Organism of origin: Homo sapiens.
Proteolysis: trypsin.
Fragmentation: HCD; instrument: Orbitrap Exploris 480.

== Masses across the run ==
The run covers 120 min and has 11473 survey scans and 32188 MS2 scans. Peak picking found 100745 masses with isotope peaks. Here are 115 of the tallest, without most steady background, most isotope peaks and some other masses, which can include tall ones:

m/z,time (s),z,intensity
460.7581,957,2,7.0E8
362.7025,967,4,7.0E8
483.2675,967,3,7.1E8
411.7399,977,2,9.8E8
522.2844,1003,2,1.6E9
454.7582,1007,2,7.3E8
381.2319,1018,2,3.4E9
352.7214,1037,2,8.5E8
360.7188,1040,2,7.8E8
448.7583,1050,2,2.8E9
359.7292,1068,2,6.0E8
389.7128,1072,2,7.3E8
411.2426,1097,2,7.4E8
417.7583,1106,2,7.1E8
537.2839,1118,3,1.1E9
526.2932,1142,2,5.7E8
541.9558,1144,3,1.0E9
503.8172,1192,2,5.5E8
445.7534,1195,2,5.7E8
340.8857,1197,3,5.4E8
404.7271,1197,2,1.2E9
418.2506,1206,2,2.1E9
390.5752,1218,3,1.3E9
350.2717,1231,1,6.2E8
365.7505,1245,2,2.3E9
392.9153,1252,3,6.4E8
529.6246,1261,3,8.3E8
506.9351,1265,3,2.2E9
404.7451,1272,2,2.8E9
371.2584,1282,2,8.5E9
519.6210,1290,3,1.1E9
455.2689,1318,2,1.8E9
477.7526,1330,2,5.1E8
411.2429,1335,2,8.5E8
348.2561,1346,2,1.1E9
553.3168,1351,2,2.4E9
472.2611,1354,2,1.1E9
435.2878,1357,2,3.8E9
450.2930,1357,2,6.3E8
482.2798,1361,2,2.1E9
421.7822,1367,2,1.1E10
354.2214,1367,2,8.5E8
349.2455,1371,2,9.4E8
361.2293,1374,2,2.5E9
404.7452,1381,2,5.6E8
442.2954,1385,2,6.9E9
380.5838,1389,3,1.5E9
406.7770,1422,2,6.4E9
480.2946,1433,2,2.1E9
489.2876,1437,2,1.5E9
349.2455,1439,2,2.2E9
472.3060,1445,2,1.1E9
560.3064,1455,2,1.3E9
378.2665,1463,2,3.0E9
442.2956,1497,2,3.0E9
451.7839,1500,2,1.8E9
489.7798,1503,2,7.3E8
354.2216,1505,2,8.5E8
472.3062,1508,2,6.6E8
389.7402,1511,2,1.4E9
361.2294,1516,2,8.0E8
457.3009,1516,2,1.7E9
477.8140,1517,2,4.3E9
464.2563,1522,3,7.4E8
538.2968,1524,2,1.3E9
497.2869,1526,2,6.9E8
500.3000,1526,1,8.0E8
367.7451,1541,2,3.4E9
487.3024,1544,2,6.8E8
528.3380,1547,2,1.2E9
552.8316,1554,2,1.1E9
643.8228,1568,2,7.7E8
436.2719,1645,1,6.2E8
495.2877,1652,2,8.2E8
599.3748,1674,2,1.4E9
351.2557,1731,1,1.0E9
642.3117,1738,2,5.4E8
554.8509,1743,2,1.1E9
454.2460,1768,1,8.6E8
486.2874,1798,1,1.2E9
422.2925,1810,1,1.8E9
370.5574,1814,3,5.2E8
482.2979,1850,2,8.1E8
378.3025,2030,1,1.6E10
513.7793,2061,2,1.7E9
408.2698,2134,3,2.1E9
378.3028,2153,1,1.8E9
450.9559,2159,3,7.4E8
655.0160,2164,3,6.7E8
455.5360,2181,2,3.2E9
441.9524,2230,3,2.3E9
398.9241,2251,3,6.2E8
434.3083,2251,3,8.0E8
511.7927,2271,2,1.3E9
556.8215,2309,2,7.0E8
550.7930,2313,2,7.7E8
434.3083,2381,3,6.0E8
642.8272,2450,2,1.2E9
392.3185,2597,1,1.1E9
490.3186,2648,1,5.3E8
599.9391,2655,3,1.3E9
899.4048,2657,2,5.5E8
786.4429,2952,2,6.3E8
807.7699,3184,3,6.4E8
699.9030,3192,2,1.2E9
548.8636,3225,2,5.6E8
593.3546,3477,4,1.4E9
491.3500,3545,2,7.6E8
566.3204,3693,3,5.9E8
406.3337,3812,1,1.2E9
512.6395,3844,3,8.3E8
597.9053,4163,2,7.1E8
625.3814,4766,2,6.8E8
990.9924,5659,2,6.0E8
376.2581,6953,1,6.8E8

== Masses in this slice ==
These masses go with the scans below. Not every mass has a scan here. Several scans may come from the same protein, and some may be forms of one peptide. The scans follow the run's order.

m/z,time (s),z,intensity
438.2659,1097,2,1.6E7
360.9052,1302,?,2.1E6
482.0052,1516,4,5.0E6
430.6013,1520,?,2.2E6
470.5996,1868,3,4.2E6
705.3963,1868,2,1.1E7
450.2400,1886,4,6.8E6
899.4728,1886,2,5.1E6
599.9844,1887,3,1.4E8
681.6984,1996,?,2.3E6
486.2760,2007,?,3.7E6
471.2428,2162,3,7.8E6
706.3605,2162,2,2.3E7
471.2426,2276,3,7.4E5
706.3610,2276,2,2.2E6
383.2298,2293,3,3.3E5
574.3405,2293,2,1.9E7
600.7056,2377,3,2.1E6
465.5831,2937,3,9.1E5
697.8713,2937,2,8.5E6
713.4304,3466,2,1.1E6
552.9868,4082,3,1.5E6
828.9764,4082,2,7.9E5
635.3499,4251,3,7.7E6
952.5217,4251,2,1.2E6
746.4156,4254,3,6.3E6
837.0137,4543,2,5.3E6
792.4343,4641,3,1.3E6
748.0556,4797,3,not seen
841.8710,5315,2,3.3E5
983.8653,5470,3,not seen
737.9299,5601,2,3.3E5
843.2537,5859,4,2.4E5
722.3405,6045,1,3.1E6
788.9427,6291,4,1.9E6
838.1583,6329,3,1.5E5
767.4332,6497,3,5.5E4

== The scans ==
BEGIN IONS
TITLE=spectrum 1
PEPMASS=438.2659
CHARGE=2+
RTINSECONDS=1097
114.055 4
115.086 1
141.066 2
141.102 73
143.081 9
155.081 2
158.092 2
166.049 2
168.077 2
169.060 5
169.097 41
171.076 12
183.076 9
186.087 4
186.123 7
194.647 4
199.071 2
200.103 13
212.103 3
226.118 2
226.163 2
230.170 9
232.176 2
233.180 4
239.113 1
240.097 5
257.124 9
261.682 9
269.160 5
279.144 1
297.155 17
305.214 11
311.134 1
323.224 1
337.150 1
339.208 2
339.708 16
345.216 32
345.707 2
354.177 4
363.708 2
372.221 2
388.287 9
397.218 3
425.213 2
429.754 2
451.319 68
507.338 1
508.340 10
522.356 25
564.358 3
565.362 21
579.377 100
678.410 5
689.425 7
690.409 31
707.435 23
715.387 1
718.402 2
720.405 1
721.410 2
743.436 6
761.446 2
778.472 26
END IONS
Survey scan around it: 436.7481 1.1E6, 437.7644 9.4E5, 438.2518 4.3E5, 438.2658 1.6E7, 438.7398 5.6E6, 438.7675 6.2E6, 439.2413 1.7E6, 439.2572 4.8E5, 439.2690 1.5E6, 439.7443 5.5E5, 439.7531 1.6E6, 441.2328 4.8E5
Marked peaks: {"200.103": "b3+", "226.118": "internal-GAP", "269.160": "a4+", "279.144": "b4-H2O+", "297.155": "b4+", "305.214": "intact tag", "354.177": "b5+", "429.754": "prec-NH3++", "522.356": "y2+", "579.377": "y3+"}
Best candidate: AGAPGK[+304.2071]A 70%

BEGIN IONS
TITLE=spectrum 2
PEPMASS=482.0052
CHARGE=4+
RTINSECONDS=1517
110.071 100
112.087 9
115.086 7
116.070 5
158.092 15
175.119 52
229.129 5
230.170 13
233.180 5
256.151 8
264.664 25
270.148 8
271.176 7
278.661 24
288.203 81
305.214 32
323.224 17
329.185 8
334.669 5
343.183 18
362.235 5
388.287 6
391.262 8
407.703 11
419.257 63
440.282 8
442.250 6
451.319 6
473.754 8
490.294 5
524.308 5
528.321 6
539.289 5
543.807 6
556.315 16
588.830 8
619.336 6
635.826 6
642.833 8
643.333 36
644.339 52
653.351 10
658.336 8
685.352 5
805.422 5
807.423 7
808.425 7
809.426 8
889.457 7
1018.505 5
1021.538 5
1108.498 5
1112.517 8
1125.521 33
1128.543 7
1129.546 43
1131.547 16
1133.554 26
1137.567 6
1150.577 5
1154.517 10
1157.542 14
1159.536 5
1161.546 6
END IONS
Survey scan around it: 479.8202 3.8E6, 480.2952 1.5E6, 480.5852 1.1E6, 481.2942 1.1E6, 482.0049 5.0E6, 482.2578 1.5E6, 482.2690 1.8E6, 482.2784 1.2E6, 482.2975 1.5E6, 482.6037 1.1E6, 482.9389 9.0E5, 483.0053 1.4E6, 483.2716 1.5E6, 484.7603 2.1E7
Marked peaks: {"110.071": "H immonium", "112.087": "R-NH3 immonium", "158.092": "y1-NH3+", "175.119": "y1+", "270.148": "b2-NH3++", "271.176": "y2-NH3+", "278.661": "b2++", "288.203": "y2+", "305.214": "intact tag", "334.669": "b3-NH3++", "343.183": "b3++", "391.262": "a1+", "407.703": "b4++", "419.257": "b1+", "528.321": "a2+", "539.289": "b2-NH3+", "556.315": "b2+", "685.352": "b3+"}
Best candidate: [+304.2071]-NHEEEM[+15.9949]K[+304.2071]DLR 99%

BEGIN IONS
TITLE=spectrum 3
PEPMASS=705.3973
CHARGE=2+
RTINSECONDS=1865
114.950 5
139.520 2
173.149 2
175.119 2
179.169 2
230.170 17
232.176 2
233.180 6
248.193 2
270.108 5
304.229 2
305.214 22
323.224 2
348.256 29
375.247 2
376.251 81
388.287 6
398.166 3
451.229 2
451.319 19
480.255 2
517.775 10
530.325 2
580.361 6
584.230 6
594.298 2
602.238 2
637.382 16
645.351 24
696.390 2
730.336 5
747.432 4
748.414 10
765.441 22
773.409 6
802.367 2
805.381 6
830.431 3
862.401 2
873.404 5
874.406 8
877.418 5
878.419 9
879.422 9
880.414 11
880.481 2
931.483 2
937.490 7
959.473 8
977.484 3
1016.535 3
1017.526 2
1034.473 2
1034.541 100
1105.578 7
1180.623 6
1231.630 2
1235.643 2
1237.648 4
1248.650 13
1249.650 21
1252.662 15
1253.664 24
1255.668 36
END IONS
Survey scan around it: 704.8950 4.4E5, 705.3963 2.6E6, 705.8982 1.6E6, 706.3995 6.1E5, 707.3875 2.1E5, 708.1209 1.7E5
Marked peaks: {"270.108": "internal-PGD", "305.214": "intact tag", "348.256": "a1+", "376.251": "b1+", "398.166": "internal-PGDQ", "451.319": "y1+", "517.775": "y7++", "530.325": "b3+", "580.361": "y2+", "584.230": "internal-PGDQGE", "637.382": "y3+", "645.351": "b4+", "696.390": "prec-H2O++", "747.432": "y4-H2O+", "748.414": "y4-NH3+", "765.441": "y4+", "773.409": "b5+", "830.431": "b6+", "931.483": "a7+", "937.490": "y6+", "959.473": "b7+", "1016.535": "y7-H2O+", "1034.541": "y7+"}
Best candidate: [+304.2071]-APGDQGEK[+304.2071] 99%

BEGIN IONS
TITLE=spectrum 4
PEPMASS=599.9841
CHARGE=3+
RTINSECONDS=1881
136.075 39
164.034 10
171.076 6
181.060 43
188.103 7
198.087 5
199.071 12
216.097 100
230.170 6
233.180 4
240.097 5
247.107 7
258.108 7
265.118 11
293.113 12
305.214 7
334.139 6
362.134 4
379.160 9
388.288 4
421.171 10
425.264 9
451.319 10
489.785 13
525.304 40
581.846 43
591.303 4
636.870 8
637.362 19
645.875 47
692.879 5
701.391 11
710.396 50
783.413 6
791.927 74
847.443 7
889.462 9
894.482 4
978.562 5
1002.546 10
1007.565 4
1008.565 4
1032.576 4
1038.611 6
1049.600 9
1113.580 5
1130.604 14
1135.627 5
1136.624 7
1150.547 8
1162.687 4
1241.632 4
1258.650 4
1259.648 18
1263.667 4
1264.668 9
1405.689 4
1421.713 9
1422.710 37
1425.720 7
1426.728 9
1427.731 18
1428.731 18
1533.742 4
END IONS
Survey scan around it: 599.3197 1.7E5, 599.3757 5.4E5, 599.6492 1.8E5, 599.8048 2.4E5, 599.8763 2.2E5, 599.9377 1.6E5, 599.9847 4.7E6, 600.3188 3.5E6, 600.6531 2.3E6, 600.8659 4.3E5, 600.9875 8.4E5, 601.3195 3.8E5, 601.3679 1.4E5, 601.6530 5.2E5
Marked peaks: {"136.075": "Y immonium", "188.103": "a2+", "198.087": "b2-H2O+", "199.071": "b2-NH3+", "216.097": "b2+", "240.097": "internal-EQ-H2O", "258.108": "internal-EQ", "265.118": "internal-YE-CO", "293.113": "internal-YE", "305.214": "intact tag", "362.134": "b3-NH3+", "379.160": "b3+", "421.171": "internal-QYE", "425.264": "y4++", "451.319": "y1+", "489.785": "y5++", "525.304": "y6++", "581.846": "y7++", "636.870": "y8-H2O++", "637.362": "y8-NH3++", "645.875": "y8++", "701.391": "y9-H2O++", "710.396": "y9++", "783.413": "y10-NH3++", "791.927": "y10++", "847.443": "y11-NH3++", "978.562": "y5+", "1032.576": "y6-NH3+", "1049.600": "y6+", "1162.687": "y7+"}
Best candidate: SQYEQLAEQNRK[+304.2071] 99%

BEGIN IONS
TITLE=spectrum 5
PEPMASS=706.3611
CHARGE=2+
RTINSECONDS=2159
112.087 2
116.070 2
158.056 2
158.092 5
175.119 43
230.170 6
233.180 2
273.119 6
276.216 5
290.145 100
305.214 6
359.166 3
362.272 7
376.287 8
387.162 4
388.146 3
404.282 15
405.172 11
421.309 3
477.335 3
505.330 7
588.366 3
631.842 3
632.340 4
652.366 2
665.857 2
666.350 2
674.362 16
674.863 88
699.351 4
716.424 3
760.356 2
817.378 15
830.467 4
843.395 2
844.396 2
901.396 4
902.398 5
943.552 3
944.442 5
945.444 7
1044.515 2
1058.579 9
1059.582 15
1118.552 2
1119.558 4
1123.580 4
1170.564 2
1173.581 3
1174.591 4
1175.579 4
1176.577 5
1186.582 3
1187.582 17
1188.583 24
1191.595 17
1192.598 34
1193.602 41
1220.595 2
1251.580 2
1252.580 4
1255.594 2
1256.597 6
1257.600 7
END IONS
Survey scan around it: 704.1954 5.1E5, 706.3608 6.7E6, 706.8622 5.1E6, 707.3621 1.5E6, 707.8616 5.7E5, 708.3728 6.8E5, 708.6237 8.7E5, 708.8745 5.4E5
Marked peaks: {"112.087": "R-NH3 immonium", "158.092": "y1-NH3+", "175.119": "y1+", "273.119": "y2-NH3+", "290.145": "y2+", "305.214": "intact tag", "376.287": "a1+", "387.162": "y3-H2O+", "388.146": "y3-NH3+", "404.282": "b1+", "405.172": "y3+", "477.335": "a2+", "505.330": "b2+", "588.366": "b3-CH4SO+", "652.366": "b3+", "674.362": "prec-CH4SO++", "716.424": "b4-CH4SO+", "760.356": "y6+", "830.467": "b5-CH4SO+", "843.395": "y7-CH4SO+", "844.396": "y7-CH4SO+ isotope", "943.552": "b6-CH4SO+", "944.442": "y8-CH4SO+", "1058.579": "b7-CH4SO+"}
Best candidate: [+304.2071]-VTM[+15.9949]QNLN[+0.9840]DR 99%

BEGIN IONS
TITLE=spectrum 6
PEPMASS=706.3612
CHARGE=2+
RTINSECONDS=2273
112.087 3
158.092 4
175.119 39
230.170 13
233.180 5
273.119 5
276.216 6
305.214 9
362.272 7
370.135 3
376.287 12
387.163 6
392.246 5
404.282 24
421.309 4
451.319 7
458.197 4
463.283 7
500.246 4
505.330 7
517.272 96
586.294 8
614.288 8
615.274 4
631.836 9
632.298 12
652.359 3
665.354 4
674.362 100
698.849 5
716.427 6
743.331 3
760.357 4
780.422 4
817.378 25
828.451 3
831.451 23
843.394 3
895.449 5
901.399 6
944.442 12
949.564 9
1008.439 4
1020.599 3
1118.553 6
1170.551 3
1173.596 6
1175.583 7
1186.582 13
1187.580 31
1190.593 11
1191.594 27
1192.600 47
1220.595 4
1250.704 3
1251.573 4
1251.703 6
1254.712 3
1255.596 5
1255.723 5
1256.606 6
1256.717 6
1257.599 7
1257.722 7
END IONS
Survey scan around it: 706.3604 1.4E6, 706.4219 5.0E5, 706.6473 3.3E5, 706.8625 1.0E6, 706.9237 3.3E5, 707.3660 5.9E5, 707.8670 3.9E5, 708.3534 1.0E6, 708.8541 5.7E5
Same precursor as scan 5, but 2 min later. A modification may sit on another residue here, which would move the fragments between the two sites. Recurring here: that scan's b1+, b2+, b3+, y1+ and y6+.
Marked peaks: {"112.087": "R-NH3 immonium", "158.092": "y1-NH3+", "175.119": "y1+", "273.119": "y2-NH3+", "305.214": "intact tag", "376.287": "a1+", "387.163": "y3-NH3+", "404.282": "b1+", "500.246": "y4-NH3+", "505.330": "b2+", "517.272": "y4+", "614.288": "y5-H2O+", "615.274": "y5-NH3+", "632.298": "y5+", "652.359": "b3+", "674.362": "prec-CH4SO++", "716.427": "b4-CH4SO+", "743.331": "y6-NH3+", "760.357": "y6+", "780.422": "b4+", "831.451": "b5-CH4SO+", "843.394": "y7-CH4SO+", "895.449": "b5+", "944.442": "y8-CH4SO+", "1008.439": "y8+"}
Best candidate: [+304.2071]-VTM[+15.9949]QN[+0.9840]LNDR 99%

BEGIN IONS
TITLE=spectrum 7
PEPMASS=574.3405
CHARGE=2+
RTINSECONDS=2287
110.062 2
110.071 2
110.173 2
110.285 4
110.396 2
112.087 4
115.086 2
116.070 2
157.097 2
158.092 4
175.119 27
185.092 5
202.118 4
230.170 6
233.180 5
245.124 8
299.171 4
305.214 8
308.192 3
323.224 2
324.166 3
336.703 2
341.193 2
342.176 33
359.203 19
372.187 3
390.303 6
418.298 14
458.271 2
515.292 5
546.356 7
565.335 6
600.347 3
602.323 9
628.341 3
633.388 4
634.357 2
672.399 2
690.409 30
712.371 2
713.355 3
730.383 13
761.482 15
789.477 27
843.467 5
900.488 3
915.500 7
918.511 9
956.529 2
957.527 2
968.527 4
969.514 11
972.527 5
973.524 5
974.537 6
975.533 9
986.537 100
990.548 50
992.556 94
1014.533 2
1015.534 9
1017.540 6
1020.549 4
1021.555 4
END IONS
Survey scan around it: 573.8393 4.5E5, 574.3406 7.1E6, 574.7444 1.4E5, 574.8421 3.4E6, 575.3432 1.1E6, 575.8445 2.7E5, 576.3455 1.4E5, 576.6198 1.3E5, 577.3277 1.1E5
Marked peaks: {"112.087": "R-NH3 immonium", "158.092": "y1-NH3+", "175.119": "y1+", "245.124": "y2-NH3+", "305.214": "intact tag", "341.193": "y3-H2O+", "342.176": "y3-NH3+", "359.203": "y3+", "372.187": "internal-QSGV", "390.303": "a1+", "418.298": "b1+", "458.271": "y4+", "515.292": "y5+", "546.356": "b2+", "565.335": "prec-H2O++", "602.323": "y6+", "633.388": "b3+", "672.399": "b4-H2O+", "690.409": "b4+", "712.371": "y7-H2O+", "713.355": "y7-NH3+", "730.383": "y7+", "761.482": "a5+", "789.477": "b5+", "956.529": "b7-NH3+", "957.527": "b7-NH3+ isotope"}
Best candidate: [+304.2071]-LQSGVPSR 99%

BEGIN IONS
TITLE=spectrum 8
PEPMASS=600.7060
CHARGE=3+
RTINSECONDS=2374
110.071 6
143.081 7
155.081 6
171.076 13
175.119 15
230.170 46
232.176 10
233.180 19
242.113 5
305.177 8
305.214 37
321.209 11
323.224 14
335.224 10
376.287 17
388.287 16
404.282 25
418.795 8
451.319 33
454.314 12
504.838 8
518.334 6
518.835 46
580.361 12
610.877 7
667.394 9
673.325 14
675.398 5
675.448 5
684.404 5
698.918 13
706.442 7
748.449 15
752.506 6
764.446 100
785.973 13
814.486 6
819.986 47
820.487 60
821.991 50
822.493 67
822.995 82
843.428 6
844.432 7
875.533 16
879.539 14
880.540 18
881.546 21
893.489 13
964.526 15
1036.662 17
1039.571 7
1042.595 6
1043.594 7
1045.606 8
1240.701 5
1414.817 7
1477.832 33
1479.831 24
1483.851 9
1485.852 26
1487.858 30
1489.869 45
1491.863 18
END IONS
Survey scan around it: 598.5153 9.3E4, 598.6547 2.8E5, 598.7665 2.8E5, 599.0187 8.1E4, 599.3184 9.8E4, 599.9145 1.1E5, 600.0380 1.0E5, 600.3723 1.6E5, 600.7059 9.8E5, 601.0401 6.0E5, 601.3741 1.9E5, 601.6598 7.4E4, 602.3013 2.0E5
Marked peaks: {"305.214": "intact tag", "376.287": "a1+", "404.282": "b1+", "418.795": "b2++", "451.319": "y1+", "454.314": "b3++", "518.835": "b4++", "580.361": "y2+", "610.877": "b6++", "667.394": "y3+", "675.398": "b7++", "698.918": "y7++", "764.446": "y4+", "893.489": "y5+", "964.526": "y6+", "1036.662": "b4+"}
Best candidate: [+304.2071]-VK[+304.2071]AEPSEK[+304.2071] 99%

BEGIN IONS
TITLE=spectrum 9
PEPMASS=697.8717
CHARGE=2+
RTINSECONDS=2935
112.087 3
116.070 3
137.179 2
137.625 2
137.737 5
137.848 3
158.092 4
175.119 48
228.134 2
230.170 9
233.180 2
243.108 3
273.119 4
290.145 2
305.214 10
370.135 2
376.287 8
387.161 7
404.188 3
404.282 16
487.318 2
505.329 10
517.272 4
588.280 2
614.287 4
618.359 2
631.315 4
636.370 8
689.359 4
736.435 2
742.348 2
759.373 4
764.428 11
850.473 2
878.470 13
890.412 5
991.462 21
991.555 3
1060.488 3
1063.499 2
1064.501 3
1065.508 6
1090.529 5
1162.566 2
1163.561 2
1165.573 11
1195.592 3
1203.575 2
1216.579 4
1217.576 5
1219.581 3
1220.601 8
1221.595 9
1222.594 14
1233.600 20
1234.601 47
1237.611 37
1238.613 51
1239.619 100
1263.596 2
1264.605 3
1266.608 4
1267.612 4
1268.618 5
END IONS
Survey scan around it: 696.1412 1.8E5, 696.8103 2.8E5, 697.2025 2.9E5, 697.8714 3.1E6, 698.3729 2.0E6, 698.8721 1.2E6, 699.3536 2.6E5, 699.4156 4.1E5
Relative to scan 5, this peptide measures about 16.98 Da lighter. Recurring here: scan 5's b1+, b2+, y1+ and y2+.
Marked peaks: {"112.087": "R-NH3 immonium", "158.092": "y1-NH3+", "175.119": "y1+", "273.119": "y2-NH3+", "290.145": "y2+", "305.214": "intact tag", "376.287": "a1+", "387.161": "y3-NH3+", "404.188": "y3+", "404.282": "b1+", "487.318": "b2-H2O+", "505.329": "b2+", "517.272": "y4+", "614.287": "y5-NH3+", "618.359": "b3-H2O+", "631.315": "y5+", "636.370": "b3+", "689.359": "prec-NH3++", "736.435": "a4+", "742.348": "y6-NH3+", "759.373": "y6+", "764.428": "b4+", "850.473": "a5+", "878.470": "b5+", "890.412": "y7+", "991.462": "y8+", "991.555": "b6+"}
Best candidate: [+304.2071]-VTMQNLNDR 99%

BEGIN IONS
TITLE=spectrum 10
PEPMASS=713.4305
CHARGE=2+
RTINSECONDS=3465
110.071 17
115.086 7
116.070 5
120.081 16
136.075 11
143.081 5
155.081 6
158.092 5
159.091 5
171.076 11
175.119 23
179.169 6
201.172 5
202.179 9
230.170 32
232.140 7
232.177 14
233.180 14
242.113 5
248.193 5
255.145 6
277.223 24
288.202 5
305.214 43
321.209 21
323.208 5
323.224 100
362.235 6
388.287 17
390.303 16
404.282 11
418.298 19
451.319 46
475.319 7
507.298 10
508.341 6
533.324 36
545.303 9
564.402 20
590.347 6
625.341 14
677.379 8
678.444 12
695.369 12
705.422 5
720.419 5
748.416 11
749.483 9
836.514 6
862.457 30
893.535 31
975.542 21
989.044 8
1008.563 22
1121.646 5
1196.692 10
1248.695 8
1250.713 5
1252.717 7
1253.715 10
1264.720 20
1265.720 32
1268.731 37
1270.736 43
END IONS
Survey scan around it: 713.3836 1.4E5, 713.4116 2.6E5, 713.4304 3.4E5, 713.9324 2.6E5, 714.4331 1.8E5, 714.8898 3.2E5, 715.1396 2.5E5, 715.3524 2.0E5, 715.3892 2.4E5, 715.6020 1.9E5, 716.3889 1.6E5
Marked peaks: {"305.214": "intact tag", "390.303": "a1+", "418.298": "b1+", "451.319": "y1+", "533.324": "b2+", "564.402": "y2+", "590.347": "b3+", "677.379": "b4+", "678.444": "y3+", "720.419": "a5+", "748.416": "b5+", "749.483": "y4+", "836.514": "y5+", "862.457": "b6+", "893.535": "y6+", "975.542": "b7+", "1008.563": "y7+"}
Best candidate: [+304.2071]-IDGSANLK[+304.2071] 99%

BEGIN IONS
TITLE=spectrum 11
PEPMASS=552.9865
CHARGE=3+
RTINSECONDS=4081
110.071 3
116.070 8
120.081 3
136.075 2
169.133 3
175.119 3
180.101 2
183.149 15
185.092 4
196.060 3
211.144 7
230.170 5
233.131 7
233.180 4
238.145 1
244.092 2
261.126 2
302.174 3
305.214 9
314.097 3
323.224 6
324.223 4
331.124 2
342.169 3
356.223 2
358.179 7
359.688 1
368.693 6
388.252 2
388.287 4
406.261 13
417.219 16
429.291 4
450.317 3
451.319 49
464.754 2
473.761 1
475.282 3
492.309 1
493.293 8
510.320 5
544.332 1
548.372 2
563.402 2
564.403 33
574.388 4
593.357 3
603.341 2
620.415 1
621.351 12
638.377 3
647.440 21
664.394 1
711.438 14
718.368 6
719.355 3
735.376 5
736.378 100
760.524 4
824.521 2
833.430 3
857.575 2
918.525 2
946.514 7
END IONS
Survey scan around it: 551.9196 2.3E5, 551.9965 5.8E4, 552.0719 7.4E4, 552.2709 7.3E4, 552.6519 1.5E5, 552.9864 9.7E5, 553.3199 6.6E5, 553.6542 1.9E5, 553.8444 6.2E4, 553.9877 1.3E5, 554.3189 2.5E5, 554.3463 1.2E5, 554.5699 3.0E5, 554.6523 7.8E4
Marked peaks: {"183.149": "internal-PL-CO", "211.144": "internal-PL", "233.131": "internal-LM[+15.9949]-CO", "244.092": "internal-QD", "261.126": "internal-LM[+15.9949]", "305.214": "intact tag", "324.223": "y3-CH4SO++", "331.124": "internal-SQD", "356.223": "y3++", "358.179": "internal-PLM[+15.9949]", "406.261": "b1+", "451.319": "y1+", "475.282": "b2-H2O+", "493.293": "b2+", "564.403": "y2+", "593.357": "a3+", "603.341": "b3-H2O+", "621.351": "b3+", "647.440": "y3-CH4SO+", "711.438": "y3+", "718.368": "b4-H2O+", "719.355": "b4-NH3+", "736.378": "b4+", "760.524": "y4-CH4SO+", "824.521": "y4+", "833.430": "b5+", "857.575": "y5-CH4SO+", "918.525": "a6+", "946.514": "b6+"}
Best candidate: [+304.2071]-TSQDPLM[+15.9949]IK[+304.2071] 99%

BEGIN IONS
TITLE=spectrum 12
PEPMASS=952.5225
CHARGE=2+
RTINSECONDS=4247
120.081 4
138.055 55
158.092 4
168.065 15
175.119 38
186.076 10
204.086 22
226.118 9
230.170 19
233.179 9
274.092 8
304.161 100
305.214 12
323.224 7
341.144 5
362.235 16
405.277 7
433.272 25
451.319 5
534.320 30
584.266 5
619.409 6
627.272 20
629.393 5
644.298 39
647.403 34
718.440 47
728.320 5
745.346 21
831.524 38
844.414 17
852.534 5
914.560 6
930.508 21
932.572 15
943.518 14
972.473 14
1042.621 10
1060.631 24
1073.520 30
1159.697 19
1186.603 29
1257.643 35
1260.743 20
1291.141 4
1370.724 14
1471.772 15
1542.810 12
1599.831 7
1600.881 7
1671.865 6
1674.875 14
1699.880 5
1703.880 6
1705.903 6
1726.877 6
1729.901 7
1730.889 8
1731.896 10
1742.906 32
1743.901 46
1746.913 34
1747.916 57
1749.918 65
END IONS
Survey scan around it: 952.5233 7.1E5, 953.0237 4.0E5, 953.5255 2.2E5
Marked peaks: {"158.092": "y1-NH3+", "175.119": "y1+", "226.118": "internal-PQ", "304.161": "y2+", "305.214": "intact tag", "341.144": "internal-PQD", "362.235": "b1+", "405.277": "a2+", "433.272": "b2+", "534.320": "b3+", "619.409": "a4+", "627.272": "y5-NH3+", "629.393": "b4-H2O+", "644.298": "y5+", "647.403": "b4+", "718.440": "b5+", "728.320": "y6-NH3+", "745.346": "y6+", "831.524": "b6+", "844.414": "y7+", "914.560": "b7-H2O+", "932.572": "b7+", "943.518": "prec-H2O++", "972.473": "y8+", "1042.621": "b8-H2O+", "1060.631": "b8+", "1073.520": "y9+", "1159.697": "b9+", "1186.603": "y10+", "1257.643": "y11+", "1260.743": "b10+", "1370.724": "y12+", "1471.772": "y13+", "1542.810": "y14+", "1600.881": "b13+"}
Best candidate: [+304.2071]-GATLALTQVTPQDER 99%

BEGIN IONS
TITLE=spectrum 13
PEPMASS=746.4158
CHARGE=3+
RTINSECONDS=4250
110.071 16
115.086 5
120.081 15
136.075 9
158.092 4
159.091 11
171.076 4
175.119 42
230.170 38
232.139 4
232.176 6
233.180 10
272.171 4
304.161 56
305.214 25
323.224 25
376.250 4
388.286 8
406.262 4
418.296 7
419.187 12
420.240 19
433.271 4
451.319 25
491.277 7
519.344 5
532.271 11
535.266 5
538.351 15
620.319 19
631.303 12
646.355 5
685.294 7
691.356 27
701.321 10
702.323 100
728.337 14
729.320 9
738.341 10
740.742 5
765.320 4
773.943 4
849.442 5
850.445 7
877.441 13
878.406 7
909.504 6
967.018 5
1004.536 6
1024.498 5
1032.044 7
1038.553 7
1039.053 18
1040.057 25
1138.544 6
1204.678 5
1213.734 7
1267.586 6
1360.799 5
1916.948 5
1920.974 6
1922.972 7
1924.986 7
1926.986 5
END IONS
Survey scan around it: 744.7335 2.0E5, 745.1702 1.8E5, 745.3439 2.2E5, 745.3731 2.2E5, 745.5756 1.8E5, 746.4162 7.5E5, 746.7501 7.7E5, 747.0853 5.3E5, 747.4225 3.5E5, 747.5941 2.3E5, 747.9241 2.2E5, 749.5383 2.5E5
Marked peaks: {"120.081": "F immonium", "159.091": "W immonium", "305.214": "intact tag", "420.240": "b1+", "451.319": "y1+", "491.277": "b2+", "538.351": "y2+", "620.319": "b3+", "691.356": "b4+", "740.742": "prec-NH3+++", "773.943": "y7++", "849.442": "a5+", "850.445": "b9++", "877.441": "b5+", "909.504": "y10++", "1024.498": "b6+", "1138.544": "b7+", "1213.734": "y5+", "1267.586": "b8+", "1360.799": "y6+"}
Best candidate: [+304.2071]-DAEAWFNEK[+304.2071]SK[+304.2071] 99%

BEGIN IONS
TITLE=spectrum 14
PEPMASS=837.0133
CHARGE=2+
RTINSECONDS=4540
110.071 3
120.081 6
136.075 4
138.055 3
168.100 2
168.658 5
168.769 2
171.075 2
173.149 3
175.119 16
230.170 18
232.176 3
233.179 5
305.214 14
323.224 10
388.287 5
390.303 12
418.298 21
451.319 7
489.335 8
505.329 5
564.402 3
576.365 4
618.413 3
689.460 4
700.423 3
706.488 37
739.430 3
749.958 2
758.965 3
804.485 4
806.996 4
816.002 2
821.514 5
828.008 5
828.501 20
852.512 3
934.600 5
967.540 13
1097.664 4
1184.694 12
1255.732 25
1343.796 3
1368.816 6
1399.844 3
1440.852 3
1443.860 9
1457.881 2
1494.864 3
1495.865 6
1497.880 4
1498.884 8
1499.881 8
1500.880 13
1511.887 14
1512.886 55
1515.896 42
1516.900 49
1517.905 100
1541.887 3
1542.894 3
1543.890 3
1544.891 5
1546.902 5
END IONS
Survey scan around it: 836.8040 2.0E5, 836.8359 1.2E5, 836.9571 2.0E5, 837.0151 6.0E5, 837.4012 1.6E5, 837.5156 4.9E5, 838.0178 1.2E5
Marked peaks: {"136.075": "Y immonium", "175.119": "y1+", "305.214": "intact tag", "390.303": "a1+", "418.298": "b1+", "489.335": "b2+", "576.365": "b3+", "689.460": "y3-NH3+", "700.423": "b7++", "706.488": "y3+", "739.430": "b4+", "749.958": "b8++", "804.485": "y4-NH3+", "821.514": "y4+", "828.008": "prec-H2O++", "828.501": "prec-NH3++", "852.512": "b5+", "934.600": "y5+", "967.540": "b6+", "1097.664": "y6+", "1184.694": "y7+", "1255.732": "y8+", "1399.844": "b7+"}
Best candidate: [+304.2071]-LASYLDK[+304.2071]VR 99%

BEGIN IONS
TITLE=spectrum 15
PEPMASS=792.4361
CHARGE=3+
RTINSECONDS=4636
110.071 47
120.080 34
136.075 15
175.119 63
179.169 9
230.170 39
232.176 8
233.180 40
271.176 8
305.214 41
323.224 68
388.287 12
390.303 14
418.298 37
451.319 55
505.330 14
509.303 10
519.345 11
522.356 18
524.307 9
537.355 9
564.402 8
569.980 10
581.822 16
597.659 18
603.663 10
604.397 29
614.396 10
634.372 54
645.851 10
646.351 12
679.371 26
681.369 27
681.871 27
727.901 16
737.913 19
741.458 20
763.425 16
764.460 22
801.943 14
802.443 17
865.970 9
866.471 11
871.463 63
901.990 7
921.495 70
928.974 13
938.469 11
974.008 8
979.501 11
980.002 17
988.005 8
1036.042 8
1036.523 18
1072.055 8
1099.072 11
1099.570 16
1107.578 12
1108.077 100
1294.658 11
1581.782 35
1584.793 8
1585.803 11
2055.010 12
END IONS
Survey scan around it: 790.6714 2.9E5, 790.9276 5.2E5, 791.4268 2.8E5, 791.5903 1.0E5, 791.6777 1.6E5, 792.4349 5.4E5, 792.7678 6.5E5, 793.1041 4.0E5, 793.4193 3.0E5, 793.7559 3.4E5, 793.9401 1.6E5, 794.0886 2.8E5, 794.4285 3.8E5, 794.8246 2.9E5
Marked peaks: {"120.080": "F immonium", "175.119": "y1+", "271.176": "y2-NH3+", "305.214": "intact tag", "390.303": "a1+", "418.298": "b1+", "519.345": "b2+", "614.396": "y6+", "634.372": "b3+", "727.901": "b8++", "763.425": "y11++", "871.463": "y13++", "921.495": "y8+", "928.974": "y14++", "938.469": "b12++", "979.501": "y15++", "980.002": "y15++ isotope", "988.005": "b13++", "1036.042": "b14-NH3++", "1036.523": "y9+"}
Best candidate: [+304.2071]-LTN[+0.9840]SEGK[+304.2071]DFC[+57.0215]GGVIIR 99%

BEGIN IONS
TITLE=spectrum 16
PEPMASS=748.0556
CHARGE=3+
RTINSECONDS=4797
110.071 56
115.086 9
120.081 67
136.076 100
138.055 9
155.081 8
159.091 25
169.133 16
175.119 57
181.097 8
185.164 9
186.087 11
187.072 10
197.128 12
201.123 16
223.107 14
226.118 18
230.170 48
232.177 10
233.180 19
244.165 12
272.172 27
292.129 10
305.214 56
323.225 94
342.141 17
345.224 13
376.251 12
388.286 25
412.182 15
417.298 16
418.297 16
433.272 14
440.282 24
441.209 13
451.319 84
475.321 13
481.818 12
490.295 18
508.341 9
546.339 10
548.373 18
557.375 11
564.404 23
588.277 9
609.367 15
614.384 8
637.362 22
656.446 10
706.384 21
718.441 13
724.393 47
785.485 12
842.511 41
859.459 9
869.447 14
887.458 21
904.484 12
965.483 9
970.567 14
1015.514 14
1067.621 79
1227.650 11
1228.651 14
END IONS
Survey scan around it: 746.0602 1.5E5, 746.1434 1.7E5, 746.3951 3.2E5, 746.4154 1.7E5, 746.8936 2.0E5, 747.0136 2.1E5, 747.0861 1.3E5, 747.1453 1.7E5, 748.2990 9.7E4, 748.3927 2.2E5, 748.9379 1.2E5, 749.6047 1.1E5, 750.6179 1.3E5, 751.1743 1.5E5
Marked peaks: {"120.081": "F immonium", "136.076": "Y immonium", "175.119": "y1+", "186.087": "internal-QG", "187.072": "internal-GQ[+0.9840]", "226.118": "internal-PQ", "292.129": "internal-YQ", "305.214": "intact tag", "345.224": "y3+", "412.182": "internal-PQGQ[+0.9840]", "433.272": "b1+", "490.295": "b2+", "557.375": "y5+", "609.367": "a3+", "637.362": "b3+", "656.446": "y6+", "706.384": "b4-H2O+", "724.393": "b4+", "785.485": "y7+", "842.511": "y8+", "859.459": "a5+", "869.447": "b5-H2O+", "887.458": "b5+", "970.567": "y9+", "1015.514": "b6+", "1067.621": "y10+", "1227.650": "y11+", "1228.651": "y11+ isotope"}
Best candidate: [+304.2071]-QGFSYQC[+57.0215]PQGQ[+0.9840]VIVAVR 99%

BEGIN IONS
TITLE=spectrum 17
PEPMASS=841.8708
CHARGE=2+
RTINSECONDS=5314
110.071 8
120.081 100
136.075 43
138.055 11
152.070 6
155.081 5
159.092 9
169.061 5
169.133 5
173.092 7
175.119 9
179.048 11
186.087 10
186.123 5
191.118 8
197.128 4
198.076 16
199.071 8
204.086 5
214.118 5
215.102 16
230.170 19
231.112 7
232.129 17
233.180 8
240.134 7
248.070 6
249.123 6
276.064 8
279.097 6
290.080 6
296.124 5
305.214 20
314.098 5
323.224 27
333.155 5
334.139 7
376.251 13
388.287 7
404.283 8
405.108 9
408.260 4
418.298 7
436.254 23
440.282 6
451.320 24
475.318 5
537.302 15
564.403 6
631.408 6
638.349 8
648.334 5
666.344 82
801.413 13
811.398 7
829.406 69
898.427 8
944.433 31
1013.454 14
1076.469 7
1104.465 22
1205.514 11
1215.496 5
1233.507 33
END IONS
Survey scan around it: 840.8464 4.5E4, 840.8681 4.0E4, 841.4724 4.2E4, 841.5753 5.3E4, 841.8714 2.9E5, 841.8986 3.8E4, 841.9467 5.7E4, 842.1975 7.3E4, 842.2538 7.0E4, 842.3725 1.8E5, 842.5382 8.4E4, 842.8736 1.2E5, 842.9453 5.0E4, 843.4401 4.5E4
Marked peaks: {"120.081": "F immonium", "136.075": "Y immonium", "186.087": "internal-AN", "214.118": "y2-H2O+", "215.102": "y2-NH3+", "232.129": "y2+", "248.070": "internal-DC[+57.0215]-CO", "276.064": "internal-DC[+57.0215]", "279.097": "internal-YD", "290.080": "internal-C[+57.0215]E", "305.214": "intact tag", "333.155": "internal-FAN", "405.108": "internal-DC[+57.0215]E", "408.260": "a1+", "436.254": "b1+", "537.302": "b2+", "638.349": "a3+", "648.334": "b3-H2O+", "666.344": "b3+", "801.413": "a4+", "811.398": "b4-H2O+", "829.406": "b4+", "944.433": "b5+", "1076.469": "a6+", "1104.465": "b6+", "1205.514": "a7+", "1215.496": "b7-H2O+", "1233.507": "b7+"}
Best candidate: [+304.2071]-MTEYDC[+57.0215]EFANV 99%

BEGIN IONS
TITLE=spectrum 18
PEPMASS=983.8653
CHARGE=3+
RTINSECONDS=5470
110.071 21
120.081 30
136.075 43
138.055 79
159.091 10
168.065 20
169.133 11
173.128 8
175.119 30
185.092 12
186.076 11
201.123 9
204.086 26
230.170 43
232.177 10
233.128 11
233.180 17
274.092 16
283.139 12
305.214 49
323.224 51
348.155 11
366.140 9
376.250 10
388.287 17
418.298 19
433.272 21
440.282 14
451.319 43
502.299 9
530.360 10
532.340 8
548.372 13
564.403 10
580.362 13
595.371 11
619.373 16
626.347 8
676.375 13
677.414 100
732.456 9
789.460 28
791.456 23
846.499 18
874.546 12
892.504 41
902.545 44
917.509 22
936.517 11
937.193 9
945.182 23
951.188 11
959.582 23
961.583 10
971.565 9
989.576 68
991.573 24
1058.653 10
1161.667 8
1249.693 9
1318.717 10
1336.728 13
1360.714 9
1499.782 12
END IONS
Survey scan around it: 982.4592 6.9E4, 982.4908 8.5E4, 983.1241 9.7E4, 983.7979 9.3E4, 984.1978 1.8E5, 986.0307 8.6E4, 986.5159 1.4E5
Marked peaks: {"136.075": "Y immonium", "305.214": "intact tag", "348.155": "internal-SPY", "580.362": "y2+", "676.375": "b6+", "677.414": "y3+", "789.460": "b7+", "791.456": "y4+", "874.546": "a8+", "892.504": "y5+", "902.545": "b8+", "961.583": "a9+", "971.565": "b9-H2O+", "989.576": "b9+", "991.573": "y6+", "1249.693": "b11+", "1318.717": "b12-H2O+", "1336.728": "b12+", "1499.782": "b13+"}
Best candidate: RYTIAALLSPYSYSTTAVVTNPK[+304.2071]E 99%

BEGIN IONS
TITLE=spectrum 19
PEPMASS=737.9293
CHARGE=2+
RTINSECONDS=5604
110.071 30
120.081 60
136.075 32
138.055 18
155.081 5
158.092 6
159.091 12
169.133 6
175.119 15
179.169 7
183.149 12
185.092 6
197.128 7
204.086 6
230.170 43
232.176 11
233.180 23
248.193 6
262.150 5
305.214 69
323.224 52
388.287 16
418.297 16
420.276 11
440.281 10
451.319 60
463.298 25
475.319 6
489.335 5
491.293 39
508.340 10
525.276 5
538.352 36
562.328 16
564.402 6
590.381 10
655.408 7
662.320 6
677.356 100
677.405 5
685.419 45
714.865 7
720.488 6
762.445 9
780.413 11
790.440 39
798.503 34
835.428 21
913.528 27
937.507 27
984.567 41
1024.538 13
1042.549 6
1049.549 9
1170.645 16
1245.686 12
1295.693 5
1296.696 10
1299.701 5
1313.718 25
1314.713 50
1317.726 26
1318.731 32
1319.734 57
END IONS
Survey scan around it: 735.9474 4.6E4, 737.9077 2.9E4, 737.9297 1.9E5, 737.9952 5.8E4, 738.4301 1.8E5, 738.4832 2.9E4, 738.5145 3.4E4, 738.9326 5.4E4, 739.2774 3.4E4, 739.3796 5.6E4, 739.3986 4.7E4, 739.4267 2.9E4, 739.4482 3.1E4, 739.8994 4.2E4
Marked peaks: {"120.081": "F immonium", "159.091": "W immonium", "305.214": "intact tag", "451.319": "y1+", "463.298": "a1+", "491.293": "b1+", "538.352": "y2+", "562.328": "b2+", "677.356": "b3+", "685.419": "y3+", "762.445": "a4+", "790.440": "b4+", "798.503": "y4+", "913.528": "y5+", "937.507": "b5+", "984.567": "y6+", "1024.538": "b6+"}
Best candidate: [+304.2071]-WADIFSK[+304.2071] 99%

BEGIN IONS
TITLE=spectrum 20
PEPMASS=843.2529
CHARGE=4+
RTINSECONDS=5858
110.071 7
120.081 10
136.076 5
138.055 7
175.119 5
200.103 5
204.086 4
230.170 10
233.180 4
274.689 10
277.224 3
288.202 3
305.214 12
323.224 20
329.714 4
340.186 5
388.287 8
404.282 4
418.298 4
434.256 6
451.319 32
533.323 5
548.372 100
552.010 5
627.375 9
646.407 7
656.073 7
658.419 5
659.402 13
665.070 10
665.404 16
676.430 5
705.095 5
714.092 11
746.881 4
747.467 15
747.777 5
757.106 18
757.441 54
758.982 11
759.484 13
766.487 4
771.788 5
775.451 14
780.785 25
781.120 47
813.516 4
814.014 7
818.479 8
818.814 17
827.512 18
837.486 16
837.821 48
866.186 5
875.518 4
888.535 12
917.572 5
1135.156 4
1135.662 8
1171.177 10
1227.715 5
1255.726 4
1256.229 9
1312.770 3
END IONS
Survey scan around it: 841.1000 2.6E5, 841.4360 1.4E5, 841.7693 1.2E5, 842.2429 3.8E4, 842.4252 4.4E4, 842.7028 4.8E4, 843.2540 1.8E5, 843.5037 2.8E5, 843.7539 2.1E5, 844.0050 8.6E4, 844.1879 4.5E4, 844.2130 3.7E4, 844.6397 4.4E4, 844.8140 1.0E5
Marked peaks: {"110.071": "H immonium", "120.081": "F immonium", "200.103": "internal-AQ", "274.689": "y2++", "305.214": "intact tag", "340.186": "internal-ELP", "434.256": "b1+", "451.319": "y1+", "533.323": "b2+", "548.372": "y2+", "552.010": "b9+++", "627.375": "b11+++", "646.407": "b3+", "658.419": "y3-H2O+", "659.402": "y3-NH3+", "665.070": "b12+++", "665.404": "b12+++ isotope", "676.430": "y3+", "714.092": "b13+++", "747.467": "y4+", "757.106": "b14+++", "757.441": "b4-H2O+", "758.982": "b8++", "759.484": "b8++ isotope", "766.487": "internal-PVK[+304.2071]H", "775.451": "b4+", "780.785": "b15+++", "781.120": "b15+++ isotope", "818.479": "b16+++", "818.814": "b16+++ isotope", "827.512": "b9++", "837.486": "b17+++", "888.535": "b5+", "917.572": "y6+", "1135.156": "b14++", "1135.662": "b14++ isotope", "1255.726": "b17++", "1256.229": "b17++ isotope"}
Best candidate: [+304.2071]-EVIELPVK[+304.2071]HPELFEALGIAQPK[+304.2071] 99%

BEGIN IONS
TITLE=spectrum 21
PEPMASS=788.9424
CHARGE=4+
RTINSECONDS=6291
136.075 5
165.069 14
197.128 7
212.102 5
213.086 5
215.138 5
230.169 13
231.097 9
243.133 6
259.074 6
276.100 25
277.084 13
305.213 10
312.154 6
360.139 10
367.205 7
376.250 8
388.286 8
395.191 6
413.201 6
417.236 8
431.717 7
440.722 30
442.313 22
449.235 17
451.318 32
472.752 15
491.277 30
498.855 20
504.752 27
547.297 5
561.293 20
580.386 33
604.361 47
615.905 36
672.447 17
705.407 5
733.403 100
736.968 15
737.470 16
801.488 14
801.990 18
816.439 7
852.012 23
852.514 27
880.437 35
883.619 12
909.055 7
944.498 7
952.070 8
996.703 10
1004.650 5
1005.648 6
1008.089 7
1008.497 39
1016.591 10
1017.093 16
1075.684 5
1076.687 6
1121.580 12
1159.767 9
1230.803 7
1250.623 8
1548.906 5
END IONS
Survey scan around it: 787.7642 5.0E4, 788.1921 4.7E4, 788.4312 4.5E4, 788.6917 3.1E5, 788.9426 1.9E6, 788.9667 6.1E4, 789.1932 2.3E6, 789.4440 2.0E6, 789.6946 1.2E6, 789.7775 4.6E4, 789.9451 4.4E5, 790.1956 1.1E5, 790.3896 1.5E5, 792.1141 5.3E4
Marked peaks: {"136.075": "Y immonium", "197.128": "internal-LT-H2O", "213.086": "internal-TE-H2O", "215.138": "internal-LT", "231.097": "internal-TE", "243.133": "internal-LE", "259.074": "internal-EM[+15.9949]-H2O", "276.100": "internal-M[+15.9949]Q", "277.084": "internal-EM[+15.9949]", "305.213": "intact tag", "360.139": "internal-TEE", "376.250": "b1+", "442.313": "y2++", "451.318": "y1+", "491.277": "b2+", "498.855": "y3++", "580.386": "y4++", "604.361": "b3+", "615.905": "y5++", "672.447": "y6++", "705.407": "a4+", "733.403": "b4+", "736.968": "y7++", "737.470": "y7++ isotope", "801.488": "y8++", "801.990": "y8++ isotope", "816.439": "b5-CH4SO+", "852.012": "y9++", "852.514": "y9++ isotope", "880.437": "b5+", "883.619": "y2+", "944.498": "b6-CH4SO+", "952.070": "y11++", "996.703": "y3+", "1008.497": "b6+", "1016.591": "y12++", "1017.093": "y12++ isotope", "1121.580": "b7+", "1159.767": "y4+", "1230.803": "y5+", "1250.623": "b8+"}
Best candidate: [+304.2071]-ADLEM[+15.9949]QIESLTEELAYLK[+304.2071]K[+304.2071] 99%

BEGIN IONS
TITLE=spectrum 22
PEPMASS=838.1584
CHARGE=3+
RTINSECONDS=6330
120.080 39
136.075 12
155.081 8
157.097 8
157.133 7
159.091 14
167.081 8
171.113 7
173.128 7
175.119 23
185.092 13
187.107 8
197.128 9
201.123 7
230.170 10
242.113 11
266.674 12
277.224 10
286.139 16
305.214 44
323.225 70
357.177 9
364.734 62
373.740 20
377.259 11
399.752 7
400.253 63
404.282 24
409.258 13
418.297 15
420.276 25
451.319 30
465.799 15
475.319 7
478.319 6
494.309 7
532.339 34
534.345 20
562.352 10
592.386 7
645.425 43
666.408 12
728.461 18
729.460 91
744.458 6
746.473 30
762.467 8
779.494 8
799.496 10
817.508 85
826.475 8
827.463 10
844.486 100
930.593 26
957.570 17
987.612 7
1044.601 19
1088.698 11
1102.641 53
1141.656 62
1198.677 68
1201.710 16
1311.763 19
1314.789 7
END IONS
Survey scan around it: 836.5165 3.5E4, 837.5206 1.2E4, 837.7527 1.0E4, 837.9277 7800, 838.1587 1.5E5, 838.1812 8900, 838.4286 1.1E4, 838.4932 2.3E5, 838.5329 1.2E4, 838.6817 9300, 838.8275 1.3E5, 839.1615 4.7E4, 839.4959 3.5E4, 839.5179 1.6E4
Marked peaks: {"155.081": "internal-GP", "157.097": "internal-PS-CO", "167.081": "internal-PS-H2O", "171.113": "internal-IG", "173.128": "internal-SI-CO", "175.119": "y1+", "185.092": "internal-PS", "201.123": "internal-SI", "242.113": "internal-GPS", "286.139": "internal-IGD", "305.214": "intact tag", "357.177": "internal-AIGD", "404.282": "b1+", "532.339": "b2+", "645.425": "b3+", "728.461": "b4-H2O+", "729.460": "y7+", "746.473": "b4+", "799.496": "b5-H2O+", "817.508": "b5+", "826.475": "y8-H2O+", "827.463": "y8-NH3+", "844.486": "y8+", "930.593": "b6+", "957.570": "y9+", "987.612": "b7+", "1044.601": "y10+", "1102.641": "b8+", "1141.656": "y11+", "1198.677": "y12+", "1201.710": "b9+", "1311.763": "y13+", "1314.789": "b10+"}
Best candidate: [+304.2071]-VQITAIGDVLGPSIN[+0.9840]GLASLIR 99%

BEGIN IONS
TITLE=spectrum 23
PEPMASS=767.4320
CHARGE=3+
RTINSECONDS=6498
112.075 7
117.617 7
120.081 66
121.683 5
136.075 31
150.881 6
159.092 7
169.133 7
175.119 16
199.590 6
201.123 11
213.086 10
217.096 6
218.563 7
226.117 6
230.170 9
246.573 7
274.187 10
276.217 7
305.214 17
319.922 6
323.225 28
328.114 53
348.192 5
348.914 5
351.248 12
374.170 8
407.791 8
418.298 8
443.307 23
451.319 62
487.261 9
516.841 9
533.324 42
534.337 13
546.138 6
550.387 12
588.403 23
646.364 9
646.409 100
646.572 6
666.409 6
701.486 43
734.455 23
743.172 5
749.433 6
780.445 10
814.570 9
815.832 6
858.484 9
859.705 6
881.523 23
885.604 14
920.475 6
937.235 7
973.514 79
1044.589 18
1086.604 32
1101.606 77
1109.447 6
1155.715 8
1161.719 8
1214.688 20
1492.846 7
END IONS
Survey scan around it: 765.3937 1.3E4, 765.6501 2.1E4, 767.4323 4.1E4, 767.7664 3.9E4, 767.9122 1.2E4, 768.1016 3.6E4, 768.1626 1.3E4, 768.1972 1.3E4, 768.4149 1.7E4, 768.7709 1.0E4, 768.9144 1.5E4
Marked peaks: {"120.081": "F immonium", "136.075": "Y immonium", "175.119": "y1+", "201.123": "internal-SL", "213.086": "internal-PD", "274.187": "y2+", "305.214": "intact tag", "328.114": "internal-PDD", "348.192": "internal-FSL", "418.298": "b1+", "533.324": "b2+", "534.337": "y4+", "646.409": "b3+", "734.455": "y6+", "858.484": "b5+", "881.523": "y7+", "973.514": "b6+", "1044.589": "y8+", "1086.604": "b7+", "1101.606": "y9+", "1214.688": "y10+"}
Best candidate: [+304.2071]-LDLPDDLIGYFSLFLVR 99%

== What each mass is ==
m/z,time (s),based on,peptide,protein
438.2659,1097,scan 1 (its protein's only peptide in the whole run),AGAPGK[+304.2071]A (uncertain),"PFDN6, if the peptide is right (rests on one peptide)"
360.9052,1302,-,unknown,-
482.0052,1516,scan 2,[+304.2071]-NHEEEM[+15.9949]K[+304.2071]DLR,"KRT10 (or a close relative), a contaminant"
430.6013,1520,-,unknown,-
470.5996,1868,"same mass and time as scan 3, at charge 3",[+304.2071]-APGDQGEK[+304.2071],MCAM
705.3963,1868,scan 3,[+304.2071]-APGDQGEK[+304.2071],MCAM
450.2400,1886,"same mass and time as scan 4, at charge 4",SQYEQLAEQNRK[+304.2071],"KRT10 (or a close relative), a contaminant"
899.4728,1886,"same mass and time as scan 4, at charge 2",SQYEQLAEQNRK[+304.2071],"KRT10 (or a close relative), a contaminant"
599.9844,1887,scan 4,SQYEQLAEQNRK[+304.2071],"KRT10 (or a close relative), a contaminant"
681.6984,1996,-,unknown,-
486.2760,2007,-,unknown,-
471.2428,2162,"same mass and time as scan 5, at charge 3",[+304.2071]-VTM[+15.9949]QNLN[+0.9840]DR,"KRT10 (or a close relative), a contaminant"
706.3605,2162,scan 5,[+304.2071]-VTM[+15.9949]QNLN[+0.9840]DR,"KRT10 (or a close relative), a contaminant"
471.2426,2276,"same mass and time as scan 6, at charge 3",[+304.2071]-VTM[+15.9949]QN[+0.9840]LNDR,"KRT10 (or a close relative), a contaminant"
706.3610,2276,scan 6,[+304.2071]-VTM[+15.9949]QN[+0.9840]LNDR,"KRT10 (or a close relative), a contaminant"
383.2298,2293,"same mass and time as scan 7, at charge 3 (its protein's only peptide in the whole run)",[+304.2071]-LQSGVPSR,IGKV1D-12 (or a close relative) (rests on one peptide)
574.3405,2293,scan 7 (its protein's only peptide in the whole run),[+304.2071]-LQSGVPSR,IGKV1D-12 (or a close relative) (rests on one peptide)
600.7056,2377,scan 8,[+304.2071]-VK[+304.2071]AEPSEK[+304.2071],CD109
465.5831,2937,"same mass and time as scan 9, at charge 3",[+304.2071]-VTMQNLNDR,"KRT10 (or a close relative), a contaminant"
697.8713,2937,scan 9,[+304.2071]-VTMQNLNDR,"KRT10 (or a close relative), a contaminant"
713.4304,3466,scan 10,[+304.2071]-IDGSANLK[+304.2071],ATP1B3
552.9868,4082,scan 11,[+304.2071]-TSQDPLM[+15.9949]IK[+304.2071],PROZ
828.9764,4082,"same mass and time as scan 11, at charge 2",[+304.2071]-TSQDPLM[+15.9949]IK[+304.2071],PROZ
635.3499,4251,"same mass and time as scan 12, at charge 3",[+304.2071]-GATLALTQVTPQDER,MCAM
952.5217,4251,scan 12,[+304.2071]-GATLALTQVTPQDER,MCAM
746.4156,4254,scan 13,[+304.2071]-DAEAWFNEK[+304.2071]SK[+304.2071],"KRT10 (or a close relative), a contaminant"
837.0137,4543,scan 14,[+304.2071]-LASYLDK[+304.2071]VR,"KRT10 (or a close relative), a contaminant"
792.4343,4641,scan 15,[+304.2071]-LTN[+0.9840]SEGK[+304.2071]DFC[+57.0215]GGVIIR,PROZ
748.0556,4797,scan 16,[+304.2071]-QGFSYQC[+57.0215]PQGQ[+0.9840]VIVAVR,DPT
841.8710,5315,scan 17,[+304.2071]-MTEYDC[+57.0215]EFANV,DPT
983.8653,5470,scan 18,RYTIAALLSPYSYSTTAVVTNPK[+304.2071]E,TTR
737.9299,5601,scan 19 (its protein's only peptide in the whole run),[+304.2071]-WADIFSK[+304.2071],PLBD1 (rests on one peptide)
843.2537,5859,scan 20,[+304.2071]-EVIELPVK[+304.2071]HPELFEALGIAQPK[+304.2071],PSMC5
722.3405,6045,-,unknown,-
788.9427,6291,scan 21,[+304.2071]-ADLEM[+15.9949]QIESLTEELAYLK[+304.2071]K[+304.2071],"KRT10 (or a close relative), a contaminant"
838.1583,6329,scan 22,[+304.2071]-VQITAIGDVLGPSIN[+0.9840]GLASLIR,CD109
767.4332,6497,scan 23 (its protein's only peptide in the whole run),[+304.2071]-LDLPDDLIGYFSLFLVR,SNX17 (rests on one peptide)

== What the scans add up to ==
- Scans 2, 4, 5, 6, 9, 13, 14 and 21: 6 peptides of Keratin, type I cytoskeletal 10 (KRT10, P13645), a common contaminant. These scans cover residues 148-165, 267-295 and 323-345 of its 584 residues. 2 of the peptides could also come from a close relative.
- Scans 3 and 12: 2 peptides of Cell surface glycoprotein MUC18 (MCAM, P43121). These scans cover residues 98-112 and 633-640 of its 646 residues.
- Scans 8 and 22: 2 peptides of CD109 antigen (CD109, Q6YHK3). These scans cover residues 566-573 and 895-916 of its 1445 residues.
- Scans 11 and 15: 2 peptides of Vitamin K-dependent protein Z (PROZ, P22891). These scans cover residues 194-209 and 235-243 of its 400 residues.
- Scans 16 and 17: 2 peptides of Dermatopontin (DPT, Q07507). These scans cover residues 44-60 and 191-201 of its 201 residues.